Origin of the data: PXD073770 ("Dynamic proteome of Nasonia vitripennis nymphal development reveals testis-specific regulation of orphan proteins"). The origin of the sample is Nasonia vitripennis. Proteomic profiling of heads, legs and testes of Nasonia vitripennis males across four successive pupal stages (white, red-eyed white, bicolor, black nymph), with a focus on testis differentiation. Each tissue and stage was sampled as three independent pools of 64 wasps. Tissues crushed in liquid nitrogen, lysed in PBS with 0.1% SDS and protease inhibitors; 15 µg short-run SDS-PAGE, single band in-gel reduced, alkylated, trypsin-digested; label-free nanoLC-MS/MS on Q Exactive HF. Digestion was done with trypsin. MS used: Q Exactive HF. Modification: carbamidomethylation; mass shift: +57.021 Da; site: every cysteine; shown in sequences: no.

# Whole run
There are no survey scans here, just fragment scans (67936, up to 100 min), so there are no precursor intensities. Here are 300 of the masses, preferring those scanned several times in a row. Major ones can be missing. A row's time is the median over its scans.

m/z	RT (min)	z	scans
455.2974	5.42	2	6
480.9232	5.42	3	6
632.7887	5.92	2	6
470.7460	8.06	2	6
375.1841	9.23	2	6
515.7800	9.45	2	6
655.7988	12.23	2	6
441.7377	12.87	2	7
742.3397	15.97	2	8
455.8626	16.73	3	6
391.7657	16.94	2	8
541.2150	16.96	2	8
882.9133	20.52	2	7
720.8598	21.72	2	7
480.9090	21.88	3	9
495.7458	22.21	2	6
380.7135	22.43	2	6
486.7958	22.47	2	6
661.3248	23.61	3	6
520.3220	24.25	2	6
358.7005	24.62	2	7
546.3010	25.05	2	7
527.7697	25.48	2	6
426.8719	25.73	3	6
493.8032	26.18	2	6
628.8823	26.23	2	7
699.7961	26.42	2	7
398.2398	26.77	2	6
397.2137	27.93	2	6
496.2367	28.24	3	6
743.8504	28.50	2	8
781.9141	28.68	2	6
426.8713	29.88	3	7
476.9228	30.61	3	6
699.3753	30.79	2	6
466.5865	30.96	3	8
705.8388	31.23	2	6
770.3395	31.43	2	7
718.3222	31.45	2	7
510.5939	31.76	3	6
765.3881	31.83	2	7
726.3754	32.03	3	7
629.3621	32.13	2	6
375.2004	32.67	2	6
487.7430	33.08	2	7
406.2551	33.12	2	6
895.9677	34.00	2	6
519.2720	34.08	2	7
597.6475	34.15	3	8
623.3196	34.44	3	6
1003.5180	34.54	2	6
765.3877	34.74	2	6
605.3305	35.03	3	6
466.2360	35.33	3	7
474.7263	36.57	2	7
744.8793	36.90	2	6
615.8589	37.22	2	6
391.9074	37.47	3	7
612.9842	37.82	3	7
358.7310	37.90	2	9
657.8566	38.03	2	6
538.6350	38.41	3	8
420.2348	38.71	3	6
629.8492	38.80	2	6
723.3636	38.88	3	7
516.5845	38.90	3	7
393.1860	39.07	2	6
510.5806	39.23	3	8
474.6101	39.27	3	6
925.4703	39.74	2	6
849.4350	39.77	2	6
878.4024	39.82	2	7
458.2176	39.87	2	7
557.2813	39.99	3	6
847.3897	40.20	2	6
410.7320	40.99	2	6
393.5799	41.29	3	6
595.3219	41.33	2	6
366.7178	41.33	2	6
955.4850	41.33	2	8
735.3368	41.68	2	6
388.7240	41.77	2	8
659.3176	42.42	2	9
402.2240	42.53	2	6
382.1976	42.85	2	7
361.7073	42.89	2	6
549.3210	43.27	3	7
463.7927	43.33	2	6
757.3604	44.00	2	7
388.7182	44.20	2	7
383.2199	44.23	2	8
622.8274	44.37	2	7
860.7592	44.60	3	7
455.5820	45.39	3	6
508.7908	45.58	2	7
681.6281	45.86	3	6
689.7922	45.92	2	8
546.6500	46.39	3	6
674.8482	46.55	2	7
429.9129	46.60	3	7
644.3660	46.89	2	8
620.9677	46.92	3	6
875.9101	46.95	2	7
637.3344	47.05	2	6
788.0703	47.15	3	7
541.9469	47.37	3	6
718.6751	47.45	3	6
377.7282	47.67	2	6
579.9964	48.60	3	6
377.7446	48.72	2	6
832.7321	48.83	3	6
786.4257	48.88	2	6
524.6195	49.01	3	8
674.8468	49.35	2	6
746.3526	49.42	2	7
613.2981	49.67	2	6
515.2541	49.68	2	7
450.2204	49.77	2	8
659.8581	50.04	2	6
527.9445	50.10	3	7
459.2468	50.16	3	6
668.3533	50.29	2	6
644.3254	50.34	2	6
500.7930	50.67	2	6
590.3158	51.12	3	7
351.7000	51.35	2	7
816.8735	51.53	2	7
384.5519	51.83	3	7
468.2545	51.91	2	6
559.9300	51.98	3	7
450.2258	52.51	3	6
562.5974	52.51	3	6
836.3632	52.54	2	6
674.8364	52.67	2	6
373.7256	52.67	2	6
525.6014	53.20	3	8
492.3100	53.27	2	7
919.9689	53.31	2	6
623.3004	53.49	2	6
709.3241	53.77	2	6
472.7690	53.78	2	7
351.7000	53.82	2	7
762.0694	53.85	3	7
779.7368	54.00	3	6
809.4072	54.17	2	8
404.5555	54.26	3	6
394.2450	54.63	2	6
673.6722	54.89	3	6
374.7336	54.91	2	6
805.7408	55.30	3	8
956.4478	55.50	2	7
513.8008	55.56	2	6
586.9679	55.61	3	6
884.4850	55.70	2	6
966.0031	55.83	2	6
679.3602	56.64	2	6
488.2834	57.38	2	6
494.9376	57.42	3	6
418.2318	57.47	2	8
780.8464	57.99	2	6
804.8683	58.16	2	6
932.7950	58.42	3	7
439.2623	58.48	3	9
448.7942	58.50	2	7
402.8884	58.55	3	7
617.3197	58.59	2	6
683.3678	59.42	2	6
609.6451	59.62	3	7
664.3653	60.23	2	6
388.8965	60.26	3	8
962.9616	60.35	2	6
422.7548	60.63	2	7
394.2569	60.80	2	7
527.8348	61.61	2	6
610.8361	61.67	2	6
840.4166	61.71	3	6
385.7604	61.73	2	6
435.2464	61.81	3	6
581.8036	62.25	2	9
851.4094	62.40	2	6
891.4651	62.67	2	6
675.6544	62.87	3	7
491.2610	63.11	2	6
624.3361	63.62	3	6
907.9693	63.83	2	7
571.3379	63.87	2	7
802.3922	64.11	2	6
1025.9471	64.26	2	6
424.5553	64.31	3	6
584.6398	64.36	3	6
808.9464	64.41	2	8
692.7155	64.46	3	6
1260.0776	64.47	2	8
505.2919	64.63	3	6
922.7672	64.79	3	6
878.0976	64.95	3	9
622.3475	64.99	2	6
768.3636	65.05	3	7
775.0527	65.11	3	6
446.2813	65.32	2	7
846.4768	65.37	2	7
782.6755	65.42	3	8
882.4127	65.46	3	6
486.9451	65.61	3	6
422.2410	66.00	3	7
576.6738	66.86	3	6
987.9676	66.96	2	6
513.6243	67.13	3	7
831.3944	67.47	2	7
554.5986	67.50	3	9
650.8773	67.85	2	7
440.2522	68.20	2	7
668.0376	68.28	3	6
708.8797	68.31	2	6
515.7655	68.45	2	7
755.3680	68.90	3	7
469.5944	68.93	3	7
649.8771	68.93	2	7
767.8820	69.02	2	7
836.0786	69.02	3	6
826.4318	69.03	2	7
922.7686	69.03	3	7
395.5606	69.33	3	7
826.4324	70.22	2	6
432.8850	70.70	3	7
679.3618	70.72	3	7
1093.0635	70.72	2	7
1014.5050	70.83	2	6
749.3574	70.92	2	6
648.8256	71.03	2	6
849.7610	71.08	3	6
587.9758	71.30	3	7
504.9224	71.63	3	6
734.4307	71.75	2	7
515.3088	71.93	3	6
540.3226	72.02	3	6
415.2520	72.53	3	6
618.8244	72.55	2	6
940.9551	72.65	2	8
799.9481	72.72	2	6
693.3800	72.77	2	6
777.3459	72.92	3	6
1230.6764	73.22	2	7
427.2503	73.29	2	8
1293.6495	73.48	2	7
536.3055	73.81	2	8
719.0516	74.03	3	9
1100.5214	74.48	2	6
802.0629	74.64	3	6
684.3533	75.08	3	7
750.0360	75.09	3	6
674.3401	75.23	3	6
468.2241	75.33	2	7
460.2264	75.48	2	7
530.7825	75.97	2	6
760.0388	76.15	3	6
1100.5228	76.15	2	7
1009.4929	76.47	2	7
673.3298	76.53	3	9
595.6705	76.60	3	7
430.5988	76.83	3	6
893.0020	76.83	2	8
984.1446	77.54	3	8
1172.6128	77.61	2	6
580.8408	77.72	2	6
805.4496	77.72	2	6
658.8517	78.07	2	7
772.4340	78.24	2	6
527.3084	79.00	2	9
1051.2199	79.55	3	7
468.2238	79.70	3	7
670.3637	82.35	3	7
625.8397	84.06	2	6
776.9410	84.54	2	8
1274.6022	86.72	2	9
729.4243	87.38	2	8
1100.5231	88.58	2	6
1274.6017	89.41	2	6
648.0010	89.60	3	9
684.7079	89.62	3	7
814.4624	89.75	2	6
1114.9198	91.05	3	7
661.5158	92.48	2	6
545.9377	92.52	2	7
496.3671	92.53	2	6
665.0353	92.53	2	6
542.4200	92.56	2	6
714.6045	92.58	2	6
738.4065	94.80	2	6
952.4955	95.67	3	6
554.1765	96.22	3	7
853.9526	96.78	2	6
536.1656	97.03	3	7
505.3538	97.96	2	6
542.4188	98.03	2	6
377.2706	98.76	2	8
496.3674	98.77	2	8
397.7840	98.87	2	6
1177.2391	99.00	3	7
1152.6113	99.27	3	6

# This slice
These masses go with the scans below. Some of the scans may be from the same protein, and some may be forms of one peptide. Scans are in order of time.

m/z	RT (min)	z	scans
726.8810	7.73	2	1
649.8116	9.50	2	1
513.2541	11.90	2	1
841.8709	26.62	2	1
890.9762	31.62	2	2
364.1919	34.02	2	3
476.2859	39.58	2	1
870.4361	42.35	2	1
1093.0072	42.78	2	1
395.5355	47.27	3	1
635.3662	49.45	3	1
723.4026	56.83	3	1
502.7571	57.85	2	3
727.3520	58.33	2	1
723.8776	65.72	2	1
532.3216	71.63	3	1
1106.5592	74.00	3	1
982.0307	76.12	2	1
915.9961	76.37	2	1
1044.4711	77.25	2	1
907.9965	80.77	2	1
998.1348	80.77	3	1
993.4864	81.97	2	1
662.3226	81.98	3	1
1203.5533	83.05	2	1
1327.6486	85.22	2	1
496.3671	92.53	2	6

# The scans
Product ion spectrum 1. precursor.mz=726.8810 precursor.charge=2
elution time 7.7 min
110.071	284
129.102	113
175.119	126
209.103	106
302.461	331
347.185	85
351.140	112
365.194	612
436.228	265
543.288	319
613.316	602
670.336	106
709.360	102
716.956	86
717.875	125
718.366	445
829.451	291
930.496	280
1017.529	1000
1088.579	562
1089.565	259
First choice: LNHASTTGKPAAER, probability 99%
Protein: tRNA selenocysteine-associated protein 1 (100113884, A0A7M7G596)
What each peak is: 110.071: immonium H, 175.119: y1, 209.103: int. HA, 347.185: b3-H2O, 365.194: b3, 436.228: b4, 543.288: y5, 613.316: y12²⁺, 670.336: y13²⁺, 717.875: precursor-H2O²⁺, 718.366: precursor-NH3²⁺, 829.451: y8, 930.496: y9, 1017.529: y10

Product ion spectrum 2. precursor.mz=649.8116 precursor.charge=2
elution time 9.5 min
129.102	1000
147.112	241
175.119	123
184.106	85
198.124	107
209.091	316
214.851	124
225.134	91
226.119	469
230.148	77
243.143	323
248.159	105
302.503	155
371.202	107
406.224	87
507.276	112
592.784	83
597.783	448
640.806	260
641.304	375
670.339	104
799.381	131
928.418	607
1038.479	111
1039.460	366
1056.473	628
First choice: NKQEEYTSATK, probability 90%
Protein: NADPH--cytochrome P450 reductase (A0A7M7QIP8)
What each peak is: 129.102: y1-H2O, 147.112: y1, 225.134: b2-H2O, 226.119: b2-NH3, 230.148: y2-H2O, 243.143: b2, 248.159: y2, 371.202: b3, 406.224: y4, 507.276: y5, 592.784: y10²⁺, 640.806: precursor-H2O²⁺, 641.304: precursor-NH3²⁺, 670.339: y6, 799.381: y7, 928.418: y8, 1038.479: y9-H2O, 1039.460: y9-NH3, 1056.473: y9

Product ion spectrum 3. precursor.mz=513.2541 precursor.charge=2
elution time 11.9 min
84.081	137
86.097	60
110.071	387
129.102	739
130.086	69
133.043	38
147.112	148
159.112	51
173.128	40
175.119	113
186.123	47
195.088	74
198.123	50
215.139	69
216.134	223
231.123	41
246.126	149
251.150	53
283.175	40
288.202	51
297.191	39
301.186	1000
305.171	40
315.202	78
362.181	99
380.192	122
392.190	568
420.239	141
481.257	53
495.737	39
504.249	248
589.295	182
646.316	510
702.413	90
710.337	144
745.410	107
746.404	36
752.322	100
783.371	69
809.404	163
First choice: ELHGPTSER, probability 98%
Protein: NADPH--cytochrome P450 reductase (A0A7M7QIP8)
What each peak is: 86.097: immonium L/I, 110.071: immonium H, 175.119: y1, 215.139: a2, 362.181: b3-H2O, 380.192: b3, 392.190: y7²⁺, 504.249: precursor-H2O²⁺, 589.295: y5, 646.316: y6, 783.371: y7

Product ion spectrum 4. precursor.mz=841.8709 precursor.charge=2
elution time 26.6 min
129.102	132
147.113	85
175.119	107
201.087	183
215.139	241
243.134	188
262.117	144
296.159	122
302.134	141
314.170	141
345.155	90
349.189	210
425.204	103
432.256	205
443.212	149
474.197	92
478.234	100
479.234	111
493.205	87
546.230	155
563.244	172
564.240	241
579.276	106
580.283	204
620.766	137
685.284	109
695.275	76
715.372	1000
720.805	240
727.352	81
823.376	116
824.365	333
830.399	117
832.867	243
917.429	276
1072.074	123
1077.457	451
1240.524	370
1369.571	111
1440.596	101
First choice: ELAEYCSDPADKER, probability 99%
Protein: NADPH--cytochrome P450 reductase (A0A7M7QIP8)
What each peak is: 175.119: y1, 201.087: int. AE, 215.139: a2, 243.134: b2, 296.159: b3-H2O, 314.170: b3, 425.204: b4-H2O, 432.256: y3, 443.212: b4, 620.766: y10²⁺, 685.284: y11²⁺, 715.372: y6, 720.805: y12²⁺, 830.399: y7, 832.867: precursor-H2O²⁺, 917.429: y8, 1077.457: y9, 1240.524: y10, 1369.571: y11, 1440.596: y12

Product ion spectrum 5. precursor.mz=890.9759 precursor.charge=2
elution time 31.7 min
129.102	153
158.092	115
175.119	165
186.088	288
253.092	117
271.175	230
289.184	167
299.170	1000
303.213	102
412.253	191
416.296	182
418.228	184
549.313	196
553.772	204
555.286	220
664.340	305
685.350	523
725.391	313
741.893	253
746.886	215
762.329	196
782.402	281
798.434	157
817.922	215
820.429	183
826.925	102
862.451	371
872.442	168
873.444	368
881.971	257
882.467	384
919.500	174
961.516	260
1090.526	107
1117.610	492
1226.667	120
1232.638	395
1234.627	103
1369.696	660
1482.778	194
First choice: NALIHDGVVHGLHEAAK, probability 99%
Protein: 40S ribosomal protein S12 (100114141, A0A7M7LM97)
What each peak is: 129.102: y1-H2O, 158.092: a2, 186.088: b2, 253.092: int. HD, 271.175: a3, 289.184: y3, 299.170: b3, 412.253: b4, 418.228: y4, 549.313: b5, 555.286: y5, 664.340: b6, 685.350: y13²⁺, 725.391: y7, 741.893: y14²⁺, 746.886: b14²⁺, 782.402: b15²⁺, 798.434: y15²⁺, 817.922: b16²⁺, 820.429: b8, 862.451: y8, 881.971: precursor-H2O²⁺, 882.467: precursor-NH3²⁺, 919.500: b9, 961.516: y9, 1117.610: y11, 1226.667: b12, 1232.638: y12, 1369.696: y13, 1482.778: y14

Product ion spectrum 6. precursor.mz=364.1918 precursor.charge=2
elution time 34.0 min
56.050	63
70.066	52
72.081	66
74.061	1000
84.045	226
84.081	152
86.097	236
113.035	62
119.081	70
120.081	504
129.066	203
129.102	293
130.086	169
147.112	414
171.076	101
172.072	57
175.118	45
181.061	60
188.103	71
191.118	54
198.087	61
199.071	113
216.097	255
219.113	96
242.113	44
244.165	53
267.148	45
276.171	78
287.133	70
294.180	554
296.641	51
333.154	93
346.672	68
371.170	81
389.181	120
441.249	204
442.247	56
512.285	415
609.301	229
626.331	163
First choice: no peptide assigned

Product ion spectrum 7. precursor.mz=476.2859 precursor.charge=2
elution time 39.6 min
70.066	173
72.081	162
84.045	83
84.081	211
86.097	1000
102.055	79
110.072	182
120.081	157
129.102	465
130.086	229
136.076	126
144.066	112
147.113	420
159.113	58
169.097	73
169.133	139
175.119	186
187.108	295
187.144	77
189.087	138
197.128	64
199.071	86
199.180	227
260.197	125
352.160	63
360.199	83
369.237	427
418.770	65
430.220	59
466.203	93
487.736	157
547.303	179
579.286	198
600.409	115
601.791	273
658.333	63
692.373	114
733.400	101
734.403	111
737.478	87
First choice: DVHNILLK, probability 99%
Protein: NADPH--cytochrome P450 reductase (A0A7M7QIP8)
What each peak is: 72.081: immonium V, 84.081: immonium K-NH3, 86.097: immonium L/I, 110.072: immonium H, 129.102: y1-H2O, 130.086: y1-NH3, 147.113: y1, 187.108: a2, 260.197: y2, 352.160: b3, 369.237: y6²⁺, 418.770: y7²⁺, 466.203: b4, 579.286: b5, 600.409: y5, 692.373: b6

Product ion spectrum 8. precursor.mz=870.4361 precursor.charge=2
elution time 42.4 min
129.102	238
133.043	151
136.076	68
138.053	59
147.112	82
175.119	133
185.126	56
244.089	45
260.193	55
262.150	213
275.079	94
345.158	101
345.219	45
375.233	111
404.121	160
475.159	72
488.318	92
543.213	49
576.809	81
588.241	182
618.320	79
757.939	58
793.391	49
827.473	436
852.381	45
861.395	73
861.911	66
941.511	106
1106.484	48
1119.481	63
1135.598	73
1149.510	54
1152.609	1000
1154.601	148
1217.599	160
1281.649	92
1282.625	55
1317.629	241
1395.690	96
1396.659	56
First choice: LACNEPNNPNQLISR, probability 90%
Protein: Malonyl-CoA decarboxylase (100120093, A0A7M7ITW5)
What each peak is: 133.043: immonium C(cam), 175.119: y1, 185.126: b2, 262.150: y2, 275.079: int. CN, 345.158: b3, 375.233: y3, 404.121: int. CNE, 475.159: int. ACNE, 488.318: y4, 576.809: y10²⁺, 588.241: b5, 827.473: y7, 861.911: precursor-NH3²⁺, 941.511: y8, 1152.609: y10, 1281.649: y11, 1395.690: y12

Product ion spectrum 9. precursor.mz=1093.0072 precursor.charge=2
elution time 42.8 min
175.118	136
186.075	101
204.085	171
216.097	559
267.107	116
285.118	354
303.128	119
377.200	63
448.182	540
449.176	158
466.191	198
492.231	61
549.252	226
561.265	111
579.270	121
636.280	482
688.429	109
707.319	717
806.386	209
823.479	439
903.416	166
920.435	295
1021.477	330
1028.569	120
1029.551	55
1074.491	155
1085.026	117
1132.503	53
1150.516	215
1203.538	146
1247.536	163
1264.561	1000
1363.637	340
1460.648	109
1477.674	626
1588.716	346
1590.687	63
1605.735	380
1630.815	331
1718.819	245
First choice: NTSYIQNVNETNVASGDTEK as its M+1 isotope, probability 99%
Protein: Protein CASC3 (A0A7M7IMP3)
What each peak is: 216.097: b2, 285.118: b3-H2O, 303.128: b3, 377.200: y3, 448.182: b4-H2O, 466.191: b4, 492.231: y4, 549.252: y5, 561.265: b5-H2O, 579.270: b5, 636.280: y6, 707.319: y7, 806.386: y8, 903.416: b8-NH3, 920.435: b8, 1021.477: y10, 1132.503: y11-H2O, 1150.516: y11, 1247.536: b11-NH3, 1264.561: b11, 1363.637: y13, 1460.648: b13-NH3, 1477.674: b13, 1588.716: y15-NH3, 1605.735: y15, 1718.819: y16

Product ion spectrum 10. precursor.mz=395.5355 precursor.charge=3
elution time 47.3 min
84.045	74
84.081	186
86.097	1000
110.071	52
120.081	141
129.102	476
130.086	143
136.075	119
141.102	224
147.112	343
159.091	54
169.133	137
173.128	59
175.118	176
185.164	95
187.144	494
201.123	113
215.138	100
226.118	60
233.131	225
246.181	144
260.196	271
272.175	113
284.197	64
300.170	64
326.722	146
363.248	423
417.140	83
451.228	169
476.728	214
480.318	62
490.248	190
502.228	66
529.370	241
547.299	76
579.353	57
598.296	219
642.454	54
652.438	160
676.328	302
First choice: TLEDKFFER, probability 99%
Protein: V-type proton ATPase subunit (100117789, A0A7M7G7C4)
What each peak is: 84.045: immonium E-H2O, 84.081: immonium K-NH3, 86.097: immonium L/I, 120.081: immonium F, 175.118: y1, 187.144: a2, 215.138: b2, 226.118: y3²⁺, 451.228: y3, 476.728: y7-H2O²⁺, 598.296: y4

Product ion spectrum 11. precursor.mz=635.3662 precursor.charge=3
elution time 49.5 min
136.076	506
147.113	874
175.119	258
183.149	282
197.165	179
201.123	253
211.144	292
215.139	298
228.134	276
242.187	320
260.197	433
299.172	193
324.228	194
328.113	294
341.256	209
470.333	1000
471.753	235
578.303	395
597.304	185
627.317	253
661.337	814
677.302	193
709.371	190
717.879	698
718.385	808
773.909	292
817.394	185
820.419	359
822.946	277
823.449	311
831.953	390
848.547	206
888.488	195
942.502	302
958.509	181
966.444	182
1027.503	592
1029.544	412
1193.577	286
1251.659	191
First choice: KLVQALCNEHQIPLIK, probability 99%
Protein: 40S ribosomal protein S12 (100114141, A0A7M7LM97)
What each peak is: 147.113: y1, 183.149: int. IP-CO, 211.144: int. IP, 228.134: int. VQ, 242.187: b2, 260.197: y2, 299.172: int. VQA, 324.228: b3-NH3, 341.256: b3, 470.333: y4, 597.304: b10²⁺, 661.337: b11²⁺, 709.371: b12-NH3²⁺, 717.879: b12²⁺, 718.385: y12²⁺, 773.909: y13-NH3²⁺, 822.946: b14²⁺, 823.449: y14-NH3²⁺, 831.953: y14²⁺, 888.488: y15²⁺, 1251.659: y10

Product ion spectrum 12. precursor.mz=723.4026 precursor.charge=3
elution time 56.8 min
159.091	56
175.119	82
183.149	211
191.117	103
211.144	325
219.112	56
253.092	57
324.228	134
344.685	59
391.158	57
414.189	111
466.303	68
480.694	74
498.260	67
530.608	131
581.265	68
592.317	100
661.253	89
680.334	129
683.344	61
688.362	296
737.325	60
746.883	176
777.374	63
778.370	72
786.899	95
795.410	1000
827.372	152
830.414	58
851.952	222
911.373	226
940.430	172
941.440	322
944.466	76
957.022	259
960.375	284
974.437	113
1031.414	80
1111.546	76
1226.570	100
First choice: AAIPILPPPDNIQNQSARPR, probability 90%
Protein: Protein CASC3 (A0A7M7IMP3)
What each peak is: 175.119: y1, 324.228: int. IPI, 466.303: b5, 592.317: y10²⁺, 746.883: y13²⁺, 786.899: y14-NH3²⁺, 795.410: y14²⁺, 851.952: y15²⁺, 957.022: y17²⁺

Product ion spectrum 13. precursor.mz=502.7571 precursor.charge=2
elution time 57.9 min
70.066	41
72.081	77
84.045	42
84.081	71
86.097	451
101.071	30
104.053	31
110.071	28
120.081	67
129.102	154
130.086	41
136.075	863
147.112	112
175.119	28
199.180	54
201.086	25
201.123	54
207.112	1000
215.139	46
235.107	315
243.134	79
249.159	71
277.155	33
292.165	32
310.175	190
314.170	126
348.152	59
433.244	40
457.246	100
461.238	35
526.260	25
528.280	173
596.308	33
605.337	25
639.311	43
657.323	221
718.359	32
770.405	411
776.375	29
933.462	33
First choice: AYLEAFYK, probability 99%
Protein: V-type proton ATPase subunit (100117789, A0A7M7G7C4)
What each peak is: 84.045: immonium E-H2O, 84.081: immonium K-NH3, 86.097: immonium L/I, 120.081: immonium F, 129.102: y1-H2O, 130.086: y1-NH3, 136.075: immonium Y, 147.112: y1, 201.086: int. EA, 207.112: a2, 215.139: int. LE-CO, 235.107: b2, 243.134: int. LE, 249.159: int. YL-CO, 277.155: int. YL, 292.165: y2-H2O, 310.175: y2, 314.170: int. LEA, 348.152: int. EAF, 457.246: y3, 461.238: int. LEAF, 528.280: y4, 639.311: y5-H2O, 657.323: y5, 770.405: y6, 933.462: y7

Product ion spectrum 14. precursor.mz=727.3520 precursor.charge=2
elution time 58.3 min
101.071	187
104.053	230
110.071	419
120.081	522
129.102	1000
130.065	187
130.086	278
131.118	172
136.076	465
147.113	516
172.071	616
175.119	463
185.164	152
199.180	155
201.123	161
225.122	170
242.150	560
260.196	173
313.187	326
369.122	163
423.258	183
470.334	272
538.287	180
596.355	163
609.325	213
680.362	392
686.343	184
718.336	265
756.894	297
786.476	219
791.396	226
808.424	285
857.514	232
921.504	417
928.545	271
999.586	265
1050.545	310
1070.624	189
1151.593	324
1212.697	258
First choice: GNMTELQAADYIK, probability 99%
Protein: NADPH--cytochrome P450 reductase (A0A7M7QIP8)
What each peak is: 101.071: immonium Q, 104.053: immonium M, 129.102: y1-H2O, 130.086: y1-NH3, 136.076: immonium Y, 147.113: y1, 172.071: b2, 242.150: int. LQ, 260.196: y2, 313.187: int. LQA, 423.258: y3, 538.287: y4, 609.325: y5, 680.362: y6, 791.396: y7-NH3, 808.424: y7, 921.504: y8, 1050.545: y9, 1151.593: y10

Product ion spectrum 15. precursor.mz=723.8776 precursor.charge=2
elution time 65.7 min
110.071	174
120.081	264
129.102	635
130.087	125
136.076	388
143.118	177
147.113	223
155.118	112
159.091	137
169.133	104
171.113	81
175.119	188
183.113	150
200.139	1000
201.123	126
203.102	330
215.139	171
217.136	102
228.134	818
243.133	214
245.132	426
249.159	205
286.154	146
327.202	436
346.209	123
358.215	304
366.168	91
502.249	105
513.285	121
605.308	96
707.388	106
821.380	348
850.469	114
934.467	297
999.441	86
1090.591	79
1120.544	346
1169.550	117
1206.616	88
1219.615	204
First choice: NIVWISECVAQK, probability 99%
Protein: V-type proton ATPase subunit (100117789, A0A7M7G7C4)
What each peak is: 129.102: y1-H2O, 130.087: y1-NH3, 143.118: int. VA-CO, 147.113: y1, 159.091: immonium W, 171.113: int. VA, 183.113: int. IS-H2O, 200.139: a2, 201.123: int. IS, 228.134: b2, 286.154: int. VW, 327.202: b3, 346.209: y3, 513.285: b4, 605.308: y5, 821.380: y7, 934.467: y8, 1120.544: y9, 1219.615: y10

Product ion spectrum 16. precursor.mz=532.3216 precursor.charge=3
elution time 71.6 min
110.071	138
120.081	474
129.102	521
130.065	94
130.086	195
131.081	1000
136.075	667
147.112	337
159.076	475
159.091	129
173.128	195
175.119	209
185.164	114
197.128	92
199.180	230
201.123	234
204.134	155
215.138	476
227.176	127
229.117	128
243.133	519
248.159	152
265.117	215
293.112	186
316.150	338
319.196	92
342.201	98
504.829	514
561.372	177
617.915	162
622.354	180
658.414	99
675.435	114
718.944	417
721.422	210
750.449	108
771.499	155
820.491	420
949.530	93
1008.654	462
First choice: SASDLLPIRPLIATK, probability 99%
Protein: Contactin-associated protein-like 2 (A0A7M7QGM1)
What each peak is: 129.102: y1-H2O, 130.086: y1-NH3, 131.081: a2, 147.112: y1, 159.076: b2, 248.159: y2, 316.150: int. SDL, 319.196: y3, 342.201: int. DLL, 504.829: y9²⁺, 561.372: y10²⁺, 617.915: y11²⁺, 718.944: y13²⁺, 1008.654: y9

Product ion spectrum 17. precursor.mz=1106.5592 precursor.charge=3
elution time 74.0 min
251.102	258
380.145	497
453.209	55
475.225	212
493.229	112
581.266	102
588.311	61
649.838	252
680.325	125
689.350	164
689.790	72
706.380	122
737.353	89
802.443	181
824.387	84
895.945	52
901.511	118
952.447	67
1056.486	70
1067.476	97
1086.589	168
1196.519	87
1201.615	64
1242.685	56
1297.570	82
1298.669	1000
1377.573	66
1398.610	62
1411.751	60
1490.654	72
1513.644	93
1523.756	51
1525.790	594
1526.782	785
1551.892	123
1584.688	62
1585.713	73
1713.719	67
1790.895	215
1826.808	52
First choice: unassigned
Seems to contain ions of: MTVAHM[+15.9949]WFDNQIIEADTTEDQSGVQYDR (3+), giving 453.209: y3, 581.266: y4, 737.353: y6, 824.387: y7, 952.447: y8, 1067.476: y9, 1196.519: y10, 1297.570: y11, 1377.573: b11, 1398.610: y12, 1490.654: b12, 1513.644: y13, 1713.719: y15, 1826.808: y16

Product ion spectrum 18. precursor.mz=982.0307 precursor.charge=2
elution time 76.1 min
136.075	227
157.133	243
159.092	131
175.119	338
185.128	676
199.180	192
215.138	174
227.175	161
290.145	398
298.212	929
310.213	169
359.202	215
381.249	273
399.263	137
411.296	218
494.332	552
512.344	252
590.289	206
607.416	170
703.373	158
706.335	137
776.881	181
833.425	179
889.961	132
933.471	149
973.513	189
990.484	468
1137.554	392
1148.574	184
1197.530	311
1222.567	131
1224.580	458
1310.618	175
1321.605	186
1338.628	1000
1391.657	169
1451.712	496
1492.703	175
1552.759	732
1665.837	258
First choice: AIIITINSFGTELGKDDR, probability 99%
Protein: V-type proton ATPase subunit (100117789, A0A7M7G7C4)
What each peak is: 157.133: a2, 175.119: y1, 185.128: b2, 199.180: int. II-CO, 215.138: int. IT, 227.175: int. II, 290.145: y2, 298.212: b3, 411.296: b4, 494.332: b5-H2O, 512.344: b5, 590.289: y5, 607.416: b6-H2O, 703.373: y6, 776.881: y14²⁺, 833.425: y15²⁺, 889.961: y16²⁺, 933.471: y8, 973.513: precursor-NH3²⁺, 990.484: y9, 1137.554: y10, 1224.580: y11, 1321.605: y12-NH3, 1338.628: y12, 1451.712: y13, 1552.759: y14, 1665.837: y15

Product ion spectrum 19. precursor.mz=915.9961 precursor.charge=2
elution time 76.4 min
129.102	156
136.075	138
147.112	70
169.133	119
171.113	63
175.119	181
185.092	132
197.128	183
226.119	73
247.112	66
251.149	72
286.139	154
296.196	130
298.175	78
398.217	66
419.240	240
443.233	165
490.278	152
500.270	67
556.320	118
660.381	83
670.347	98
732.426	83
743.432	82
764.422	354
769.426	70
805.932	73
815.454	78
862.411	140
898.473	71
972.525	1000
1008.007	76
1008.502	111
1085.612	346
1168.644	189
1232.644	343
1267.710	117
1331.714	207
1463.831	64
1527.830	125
First choice: TTTPVVM[+15.9949]IGPGTGIAPFR, probability 99%
Protein: NADPH--cytochrome P450 reductase (A0A7M7QIP8)
What each peak is: 169.133: int. PV-CO, 171.113: int. IG, 175.119: y1, 185.092: b2-H2O, 197.128: int. PV, 247.112: int. VM[+15.9949], 286.139: b3-H2O, 296.196: int. PVV, 298.175: int. TPV, 419.240: y3, 443.233: int. PVVM[+15.9949], 490.278: y4, 500.270: b5, 660.381: y6, 732.426: y15-CH4SO²⁺, 764.422: y15²⁺, 805.932: y16-H2O²⁺, 898.473: b9-H2O, 972.525: y10, 1085.612: y11, 1168.644: y12-CH4SO, 1232.644: y12, 1267.710: y13-CH4SO, 1331.714: y13, 1463.831: y15-CH4SO, 1527.830: y15

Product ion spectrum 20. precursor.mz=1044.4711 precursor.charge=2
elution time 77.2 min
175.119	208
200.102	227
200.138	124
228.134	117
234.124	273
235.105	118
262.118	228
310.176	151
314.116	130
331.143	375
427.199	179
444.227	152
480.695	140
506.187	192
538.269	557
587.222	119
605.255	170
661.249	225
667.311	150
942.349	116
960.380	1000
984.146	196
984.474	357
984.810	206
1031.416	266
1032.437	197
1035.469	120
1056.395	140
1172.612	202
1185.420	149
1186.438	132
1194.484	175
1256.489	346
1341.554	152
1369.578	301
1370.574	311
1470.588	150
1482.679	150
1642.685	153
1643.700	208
First choice: QAMLCILAENCDEPMYK as its M+2 isotope, probability 99%
Protein: 40S ribosomal protein S12 (100114141, A0A7M7LM97)
What each peak is: 200.102: b2, 310.176: y2, 314.116: b3-NH3, 331.143: b3, 427.199: b4-NH3, 444.227: b4, 538.269: y4, 667.311: y5, 1256.489: y10, 1369.578: y11, 1370.574: y11 M+1, 1642.685: y13, 1643.700: y13 M+1

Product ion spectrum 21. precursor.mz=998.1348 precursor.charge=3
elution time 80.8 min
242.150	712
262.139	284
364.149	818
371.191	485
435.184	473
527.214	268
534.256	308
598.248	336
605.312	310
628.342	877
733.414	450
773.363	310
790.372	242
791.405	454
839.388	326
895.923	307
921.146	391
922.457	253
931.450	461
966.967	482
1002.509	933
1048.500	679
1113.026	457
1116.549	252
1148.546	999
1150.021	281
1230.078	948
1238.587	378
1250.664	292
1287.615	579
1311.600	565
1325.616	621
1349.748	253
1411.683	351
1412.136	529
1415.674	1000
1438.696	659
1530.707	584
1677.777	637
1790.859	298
First choice: AVAEYYAEYAALFDGAGNNPGDKTLEDK, probability 99%
Protein: V-type proton ATPase subunit (100117789, A0A7M7G7C4)
What each peak is: 242.150: b3, 262.139: y2, 364.149: int. AEY, 371.191: b4, 435.184: int. AEYA, 527.214: int. AEYY, 534.256: b5, 605.312: y5, 733.414: y6, 839.388: y16²⁺, 895.923: y17²⁺, 931.450: y18²⁺, 966.967: y19²⁺, 1002.509: y9, 1048.500: y20²⁺, 1113.026: y21²⁺, 1116.549: y10, 1148.546: y22²⁺, 1230.078: y23²⁺, 1287.615: y12, 1311.600: y24²⁺, 1415.674: y14, 1530.707: y15, 1677.777: y16, 1790.859: y17

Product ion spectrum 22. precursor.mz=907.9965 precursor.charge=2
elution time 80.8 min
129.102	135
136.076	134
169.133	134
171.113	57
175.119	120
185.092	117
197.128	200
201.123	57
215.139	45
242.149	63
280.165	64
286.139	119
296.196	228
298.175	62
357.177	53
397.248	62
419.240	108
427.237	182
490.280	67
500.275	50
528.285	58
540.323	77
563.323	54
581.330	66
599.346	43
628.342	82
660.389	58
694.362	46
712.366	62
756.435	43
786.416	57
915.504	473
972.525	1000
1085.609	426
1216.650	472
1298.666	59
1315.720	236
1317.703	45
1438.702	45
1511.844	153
Compared with scan 19, the neutral mass is about 16.00 Da lighter. Recurring here: scan 19's b5, y1, y3, y4, y6, y10 and y11. Moved by the same mass: scan 19's y12 to 1216.650, y13 to 1315.720, y15 to 1511.844.
First choice: TTTPVVMIGPGTGIAPFR, probability 99%
Protein: NADPH--cytochrome P450 reductase (A0A7M7QIP8)
What each peak is: 169.133: int. PV-CO, 171.113: int. IG, 175.119: y1, 185.092: b2-H2O, 197.128: int. PV, 242.149: int. GIA, 280.165: int. TPV-H2O, 286.139: b3-H2O, 296.196: int. PVV, 298.175: int. TPV, 397.248: int. TPVV, 419.240: y3, 427.237: int. PVVM, 490.280: y4, 500.275: b5, 540.323: int. PVVMI, 581.330: b6-H2O, 599.346: b6, 660.389: y6, 712.366: b7-H2O, 915.504: y9, 972.525: y10, 1085.609: y11, 1216.650: y12, 1315.720: y13, 1511.844: y15

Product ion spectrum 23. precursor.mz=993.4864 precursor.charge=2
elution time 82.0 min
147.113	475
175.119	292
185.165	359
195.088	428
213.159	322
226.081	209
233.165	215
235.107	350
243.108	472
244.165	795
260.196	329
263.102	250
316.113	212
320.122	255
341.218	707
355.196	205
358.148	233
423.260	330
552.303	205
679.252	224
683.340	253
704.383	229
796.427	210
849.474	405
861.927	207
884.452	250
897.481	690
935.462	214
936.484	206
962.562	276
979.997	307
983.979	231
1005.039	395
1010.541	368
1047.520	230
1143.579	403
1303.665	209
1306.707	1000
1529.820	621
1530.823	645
First choice: DFGEETPAKDVLMEYLK as its M+1 isotope, probability 99%
Protein: 40S ribosomal protein S12 (100114141, A0A7M7LM97)
What each peak is: 147.113: y1, 235.107: a2, 260.196: y2, 263.102: b2, 316.113: int. GEE, 320.122: b3, 423.260: y3, 552.303: y4, 679.252: b6, 683.340: y5, 704.383: y12²⁺, 796.427: y6, 861.927: y15²⁺, 935.462: y16²⁺, 983.979: precursor-H2O²⁺, 1306.707: y11

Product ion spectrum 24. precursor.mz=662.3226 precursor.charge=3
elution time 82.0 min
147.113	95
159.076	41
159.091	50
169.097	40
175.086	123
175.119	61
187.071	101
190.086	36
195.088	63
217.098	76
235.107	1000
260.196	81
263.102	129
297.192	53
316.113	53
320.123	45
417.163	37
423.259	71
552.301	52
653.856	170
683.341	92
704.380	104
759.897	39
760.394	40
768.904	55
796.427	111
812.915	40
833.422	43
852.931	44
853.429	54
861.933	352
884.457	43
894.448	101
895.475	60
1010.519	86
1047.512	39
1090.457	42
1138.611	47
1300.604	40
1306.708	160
First choice: DFGEETPAKDVLMEYLK, probability 99%
Protein: 40S ribosomal protein S12 (100114141, A0A7M7LM97)
What each peak is: 147.113: y1, 159.076: int. GE-CO, 169.097: int. PA, 187.071: int. GE, 235.107: a2, 260.196: y2, 263.102: b2, 297.192: int. PAK, 316.113: int. GEE, 320.123: b3, 417.163: int. GEET, 423.259: y3, 552.301: y4, 653.856: y11²⁺, 683.341: y5, 704.380: y12²⁺, 759.897: y13-H2O²⁺, 760.394: y13-NH3²⁺, 768.904: y13²⁺, 796.427: y6, 833.422: y14²⁺, 852.931: y15-H2O²⁺, 853.429: y15-H2O²⁺ M+1, 861.933: y15²⁺, 1010.519: y8, 1090.457: b10, 1138.611: y9, 1306.708: y11

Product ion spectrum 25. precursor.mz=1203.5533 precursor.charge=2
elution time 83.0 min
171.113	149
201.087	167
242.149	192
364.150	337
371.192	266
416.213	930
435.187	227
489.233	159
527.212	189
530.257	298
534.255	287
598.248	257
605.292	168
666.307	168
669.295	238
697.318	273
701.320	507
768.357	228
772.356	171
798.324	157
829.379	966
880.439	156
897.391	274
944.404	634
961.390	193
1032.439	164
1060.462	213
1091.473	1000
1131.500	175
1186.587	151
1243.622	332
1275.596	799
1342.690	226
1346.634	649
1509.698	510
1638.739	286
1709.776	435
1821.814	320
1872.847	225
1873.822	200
Relative to scan 21, the neutral mass is about 586.29 Da lighter. The peaks in common include that scan's b3, b4 and b5. Shifted by that mass: that scan's y9 to 416.213 (y4 here), y10 to 530.257 (y5 here), y12 to 701.320 (y7 here), y14 to 829.379 (y9 here), y15 to 944.404 (y10 here).
First choice: AVAEYYAEYAALFDGAGNNPGDK, probability 99%
Protein: V-type proton ATPase subunit (100117789, A0A7M7G7C4)
What each peak is: 171.113: b2, 201.087: int. AE, 242.149: b3, 364.150: int. AEY, 371.192: b4, 416.213: y4, 435.187: int. AEYA, 527.212: int. AEYY, 530.257: y5, 534.255: b5, 697.318: b6, 701.320: y7, 768.357: b7, 772.356: y8, 829.379: y9, 897.391: b8, 944.404: y10, 1060.462: b9, 1091.473: y11, 1131.500: b10, 1275.596: y13, 1346.634: y14, 1509.698: y15, 1638.739: y16, 1709.776: y17, 1872.847: y18

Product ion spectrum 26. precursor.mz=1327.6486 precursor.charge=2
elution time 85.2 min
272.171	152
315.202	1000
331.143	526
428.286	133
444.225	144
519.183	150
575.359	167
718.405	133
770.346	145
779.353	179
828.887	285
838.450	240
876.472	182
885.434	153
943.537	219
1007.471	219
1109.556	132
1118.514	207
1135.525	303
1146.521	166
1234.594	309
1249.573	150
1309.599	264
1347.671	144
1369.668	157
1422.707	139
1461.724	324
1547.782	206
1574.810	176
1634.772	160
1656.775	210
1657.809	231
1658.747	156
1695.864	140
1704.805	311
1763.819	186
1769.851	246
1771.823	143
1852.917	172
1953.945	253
First choice: CGILQQTDYLNLVQCETLEDLK as its M+1 isotope, probability 98%
Protein: V-type proton ATPase subunit (100117789, A0A7M7G7C4)
What each peak is: 331.143: b3, 444.225: b4, 519.183: int. QCET, 718.405: y6, 1007.471: y8, 1118.514: y9-NH3, 1135.525: y9, 1234.594: y10, 1347.671: y11, 1461.724: y12, 1574.810: y13, 1852.917: y15, 1953.945: y16

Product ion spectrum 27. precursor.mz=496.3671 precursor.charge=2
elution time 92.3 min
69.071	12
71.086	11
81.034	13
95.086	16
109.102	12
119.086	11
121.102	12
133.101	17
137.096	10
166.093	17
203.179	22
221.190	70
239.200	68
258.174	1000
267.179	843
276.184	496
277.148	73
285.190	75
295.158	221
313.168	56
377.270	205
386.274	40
First choice: no confident match

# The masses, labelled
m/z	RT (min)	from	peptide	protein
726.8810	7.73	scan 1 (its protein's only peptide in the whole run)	LNHASTTGKPAAER	tRNA selenocysteine-associated protein 1 (A0A7M7G596) (rests on one peptide)
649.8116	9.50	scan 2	NKQEEYTSATK	NADPH--cytochrome P450 reductase (A0A7M7QIP8)
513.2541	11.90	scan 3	ELHGPTSER	NADPH--cytochrome P450 reductase (A0A7M7QIP8)
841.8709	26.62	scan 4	ELAEYCSDPADKER	NADPH--cytochrome P450 reductase (A0A7M7QIP8)
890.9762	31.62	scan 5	NALIHDGVVHGLHEAAK	40S ribosomal protein S12 (A0A7M7LM97)
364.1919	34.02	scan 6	no label	-
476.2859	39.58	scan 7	DVHNILLK	NADPH--cytochrome P450 reductase (A0A7M7QIP8)
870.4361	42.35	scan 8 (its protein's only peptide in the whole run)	LACNEPNNPNQLISR	Malonyl-CoA decarboxylase (A0A7M7ITW5) (rests on one peptide)
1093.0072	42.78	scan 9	NTSYIQNVNETNVASGDTEK as its M+1 isotope	Protein CASC3 (A0A7M7IMP3)
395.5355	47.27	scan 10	TLEDKFFER	V-type proton ATPase subunit (A0A7M7G7C4)
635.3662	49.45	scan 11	KLVQALCNEHQIPLIK	40S ribosomal protein S12 (A0A7M7LM97)
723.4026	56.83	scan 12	AAIPILPPPDNIQNQSARPR	Protein CASC3 (A0A7M7IMP3)
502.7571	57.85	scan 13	AYLEAFYK	V-type proton ATPase subunit (A0A7M7G7C4)
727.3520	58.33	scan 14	GNMTELQAADYIK	NADPH--cytochrome P450 reductase (A0A7M7QIP8)
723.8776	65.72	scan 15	NIVWISECVAQK	V-type proton ATPase subunit (A0A7M7G7C4)
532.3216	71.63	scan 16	SASDLLPIRPLIATK	Contactin-associated protein-like 2 (A0A7M7QGM1)
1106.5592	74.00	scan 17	no label	-
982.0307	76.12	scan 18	AIIITINSFGTELGKDDR	V-type proton ATPase subunit (A0A7M7G7C4)
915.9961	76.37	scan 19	TTTPVVM[+15.9949]IGPGTGIAPFR	NADPH--cytochrome P450 reductase (A0A7M7QIP8)
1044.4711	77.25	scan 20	QAMLCILAENCDEPMYK as its M+2 isotope	40S ribosomal protein S12 (A0A7M7LM97)
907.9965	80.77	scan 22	TTTPVVMIGPGTGIAPFR	NADPH--cytochrome P450 reductase (A0A7M7QIP8)
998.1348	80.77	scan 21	AVAEYYAEYAALFDGAGNNPGDKTLEDK	V-type proton ATPase subunit (A0A7M7G7C4)
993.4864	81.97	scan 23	DFGEETPAKDVLMEYLK as its M+1 isotope	40S ribosomal protein S12 (A0A7M7LM97)
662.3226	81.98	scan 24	DFGEETPAKDVLMEYLK	40S ribosomal protein S12 (A0A7M7LM97)
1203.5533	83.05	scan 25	AVAEYYAEYAALFDGAGNNPGDK	V-type proton ATPase subunit (A0A7M7G7C4)
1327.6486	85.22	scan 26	CGILQQTDYLNLVQCETLEDLK as its M+1 isotope	V-type proton ATPase subunit (A0A7M7G7C4)
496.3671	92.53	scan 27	no label	-

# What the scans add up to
- Scans 2, 3, 4, 7, 14, 19 and 22: 6 peptides of NADPH--cytochrome P450 reductase (A0A7M7QIP8). These scans cover residues 61-71, 312-320, 410-423, 543-560, 657-664 and 670-682 of its 696 residues.
- Scans 5, 11, 20, 23 and 24: 4 peptides of 40S ribosomal protein S12 (100114141, A0A7M7LM97). These scans cover residues 30-46, 52-84 and 119-135 of its 140 residues.
- Scans 9 and 12: 2 peptides of Protein CASC3 (A0A7M7IMP3). These scans cover residues 291-310 and 635-654 of its 929 residues.
- Scans 10, 13, 15, 18, 21, 25 and 26: 7 peptides of V-type proton ATPase subunit (100117789, A0A7M7G7C4). These scans cover residues 22-43, 185-192, 217-234, 263-294 and 325-336 of its 348 residues.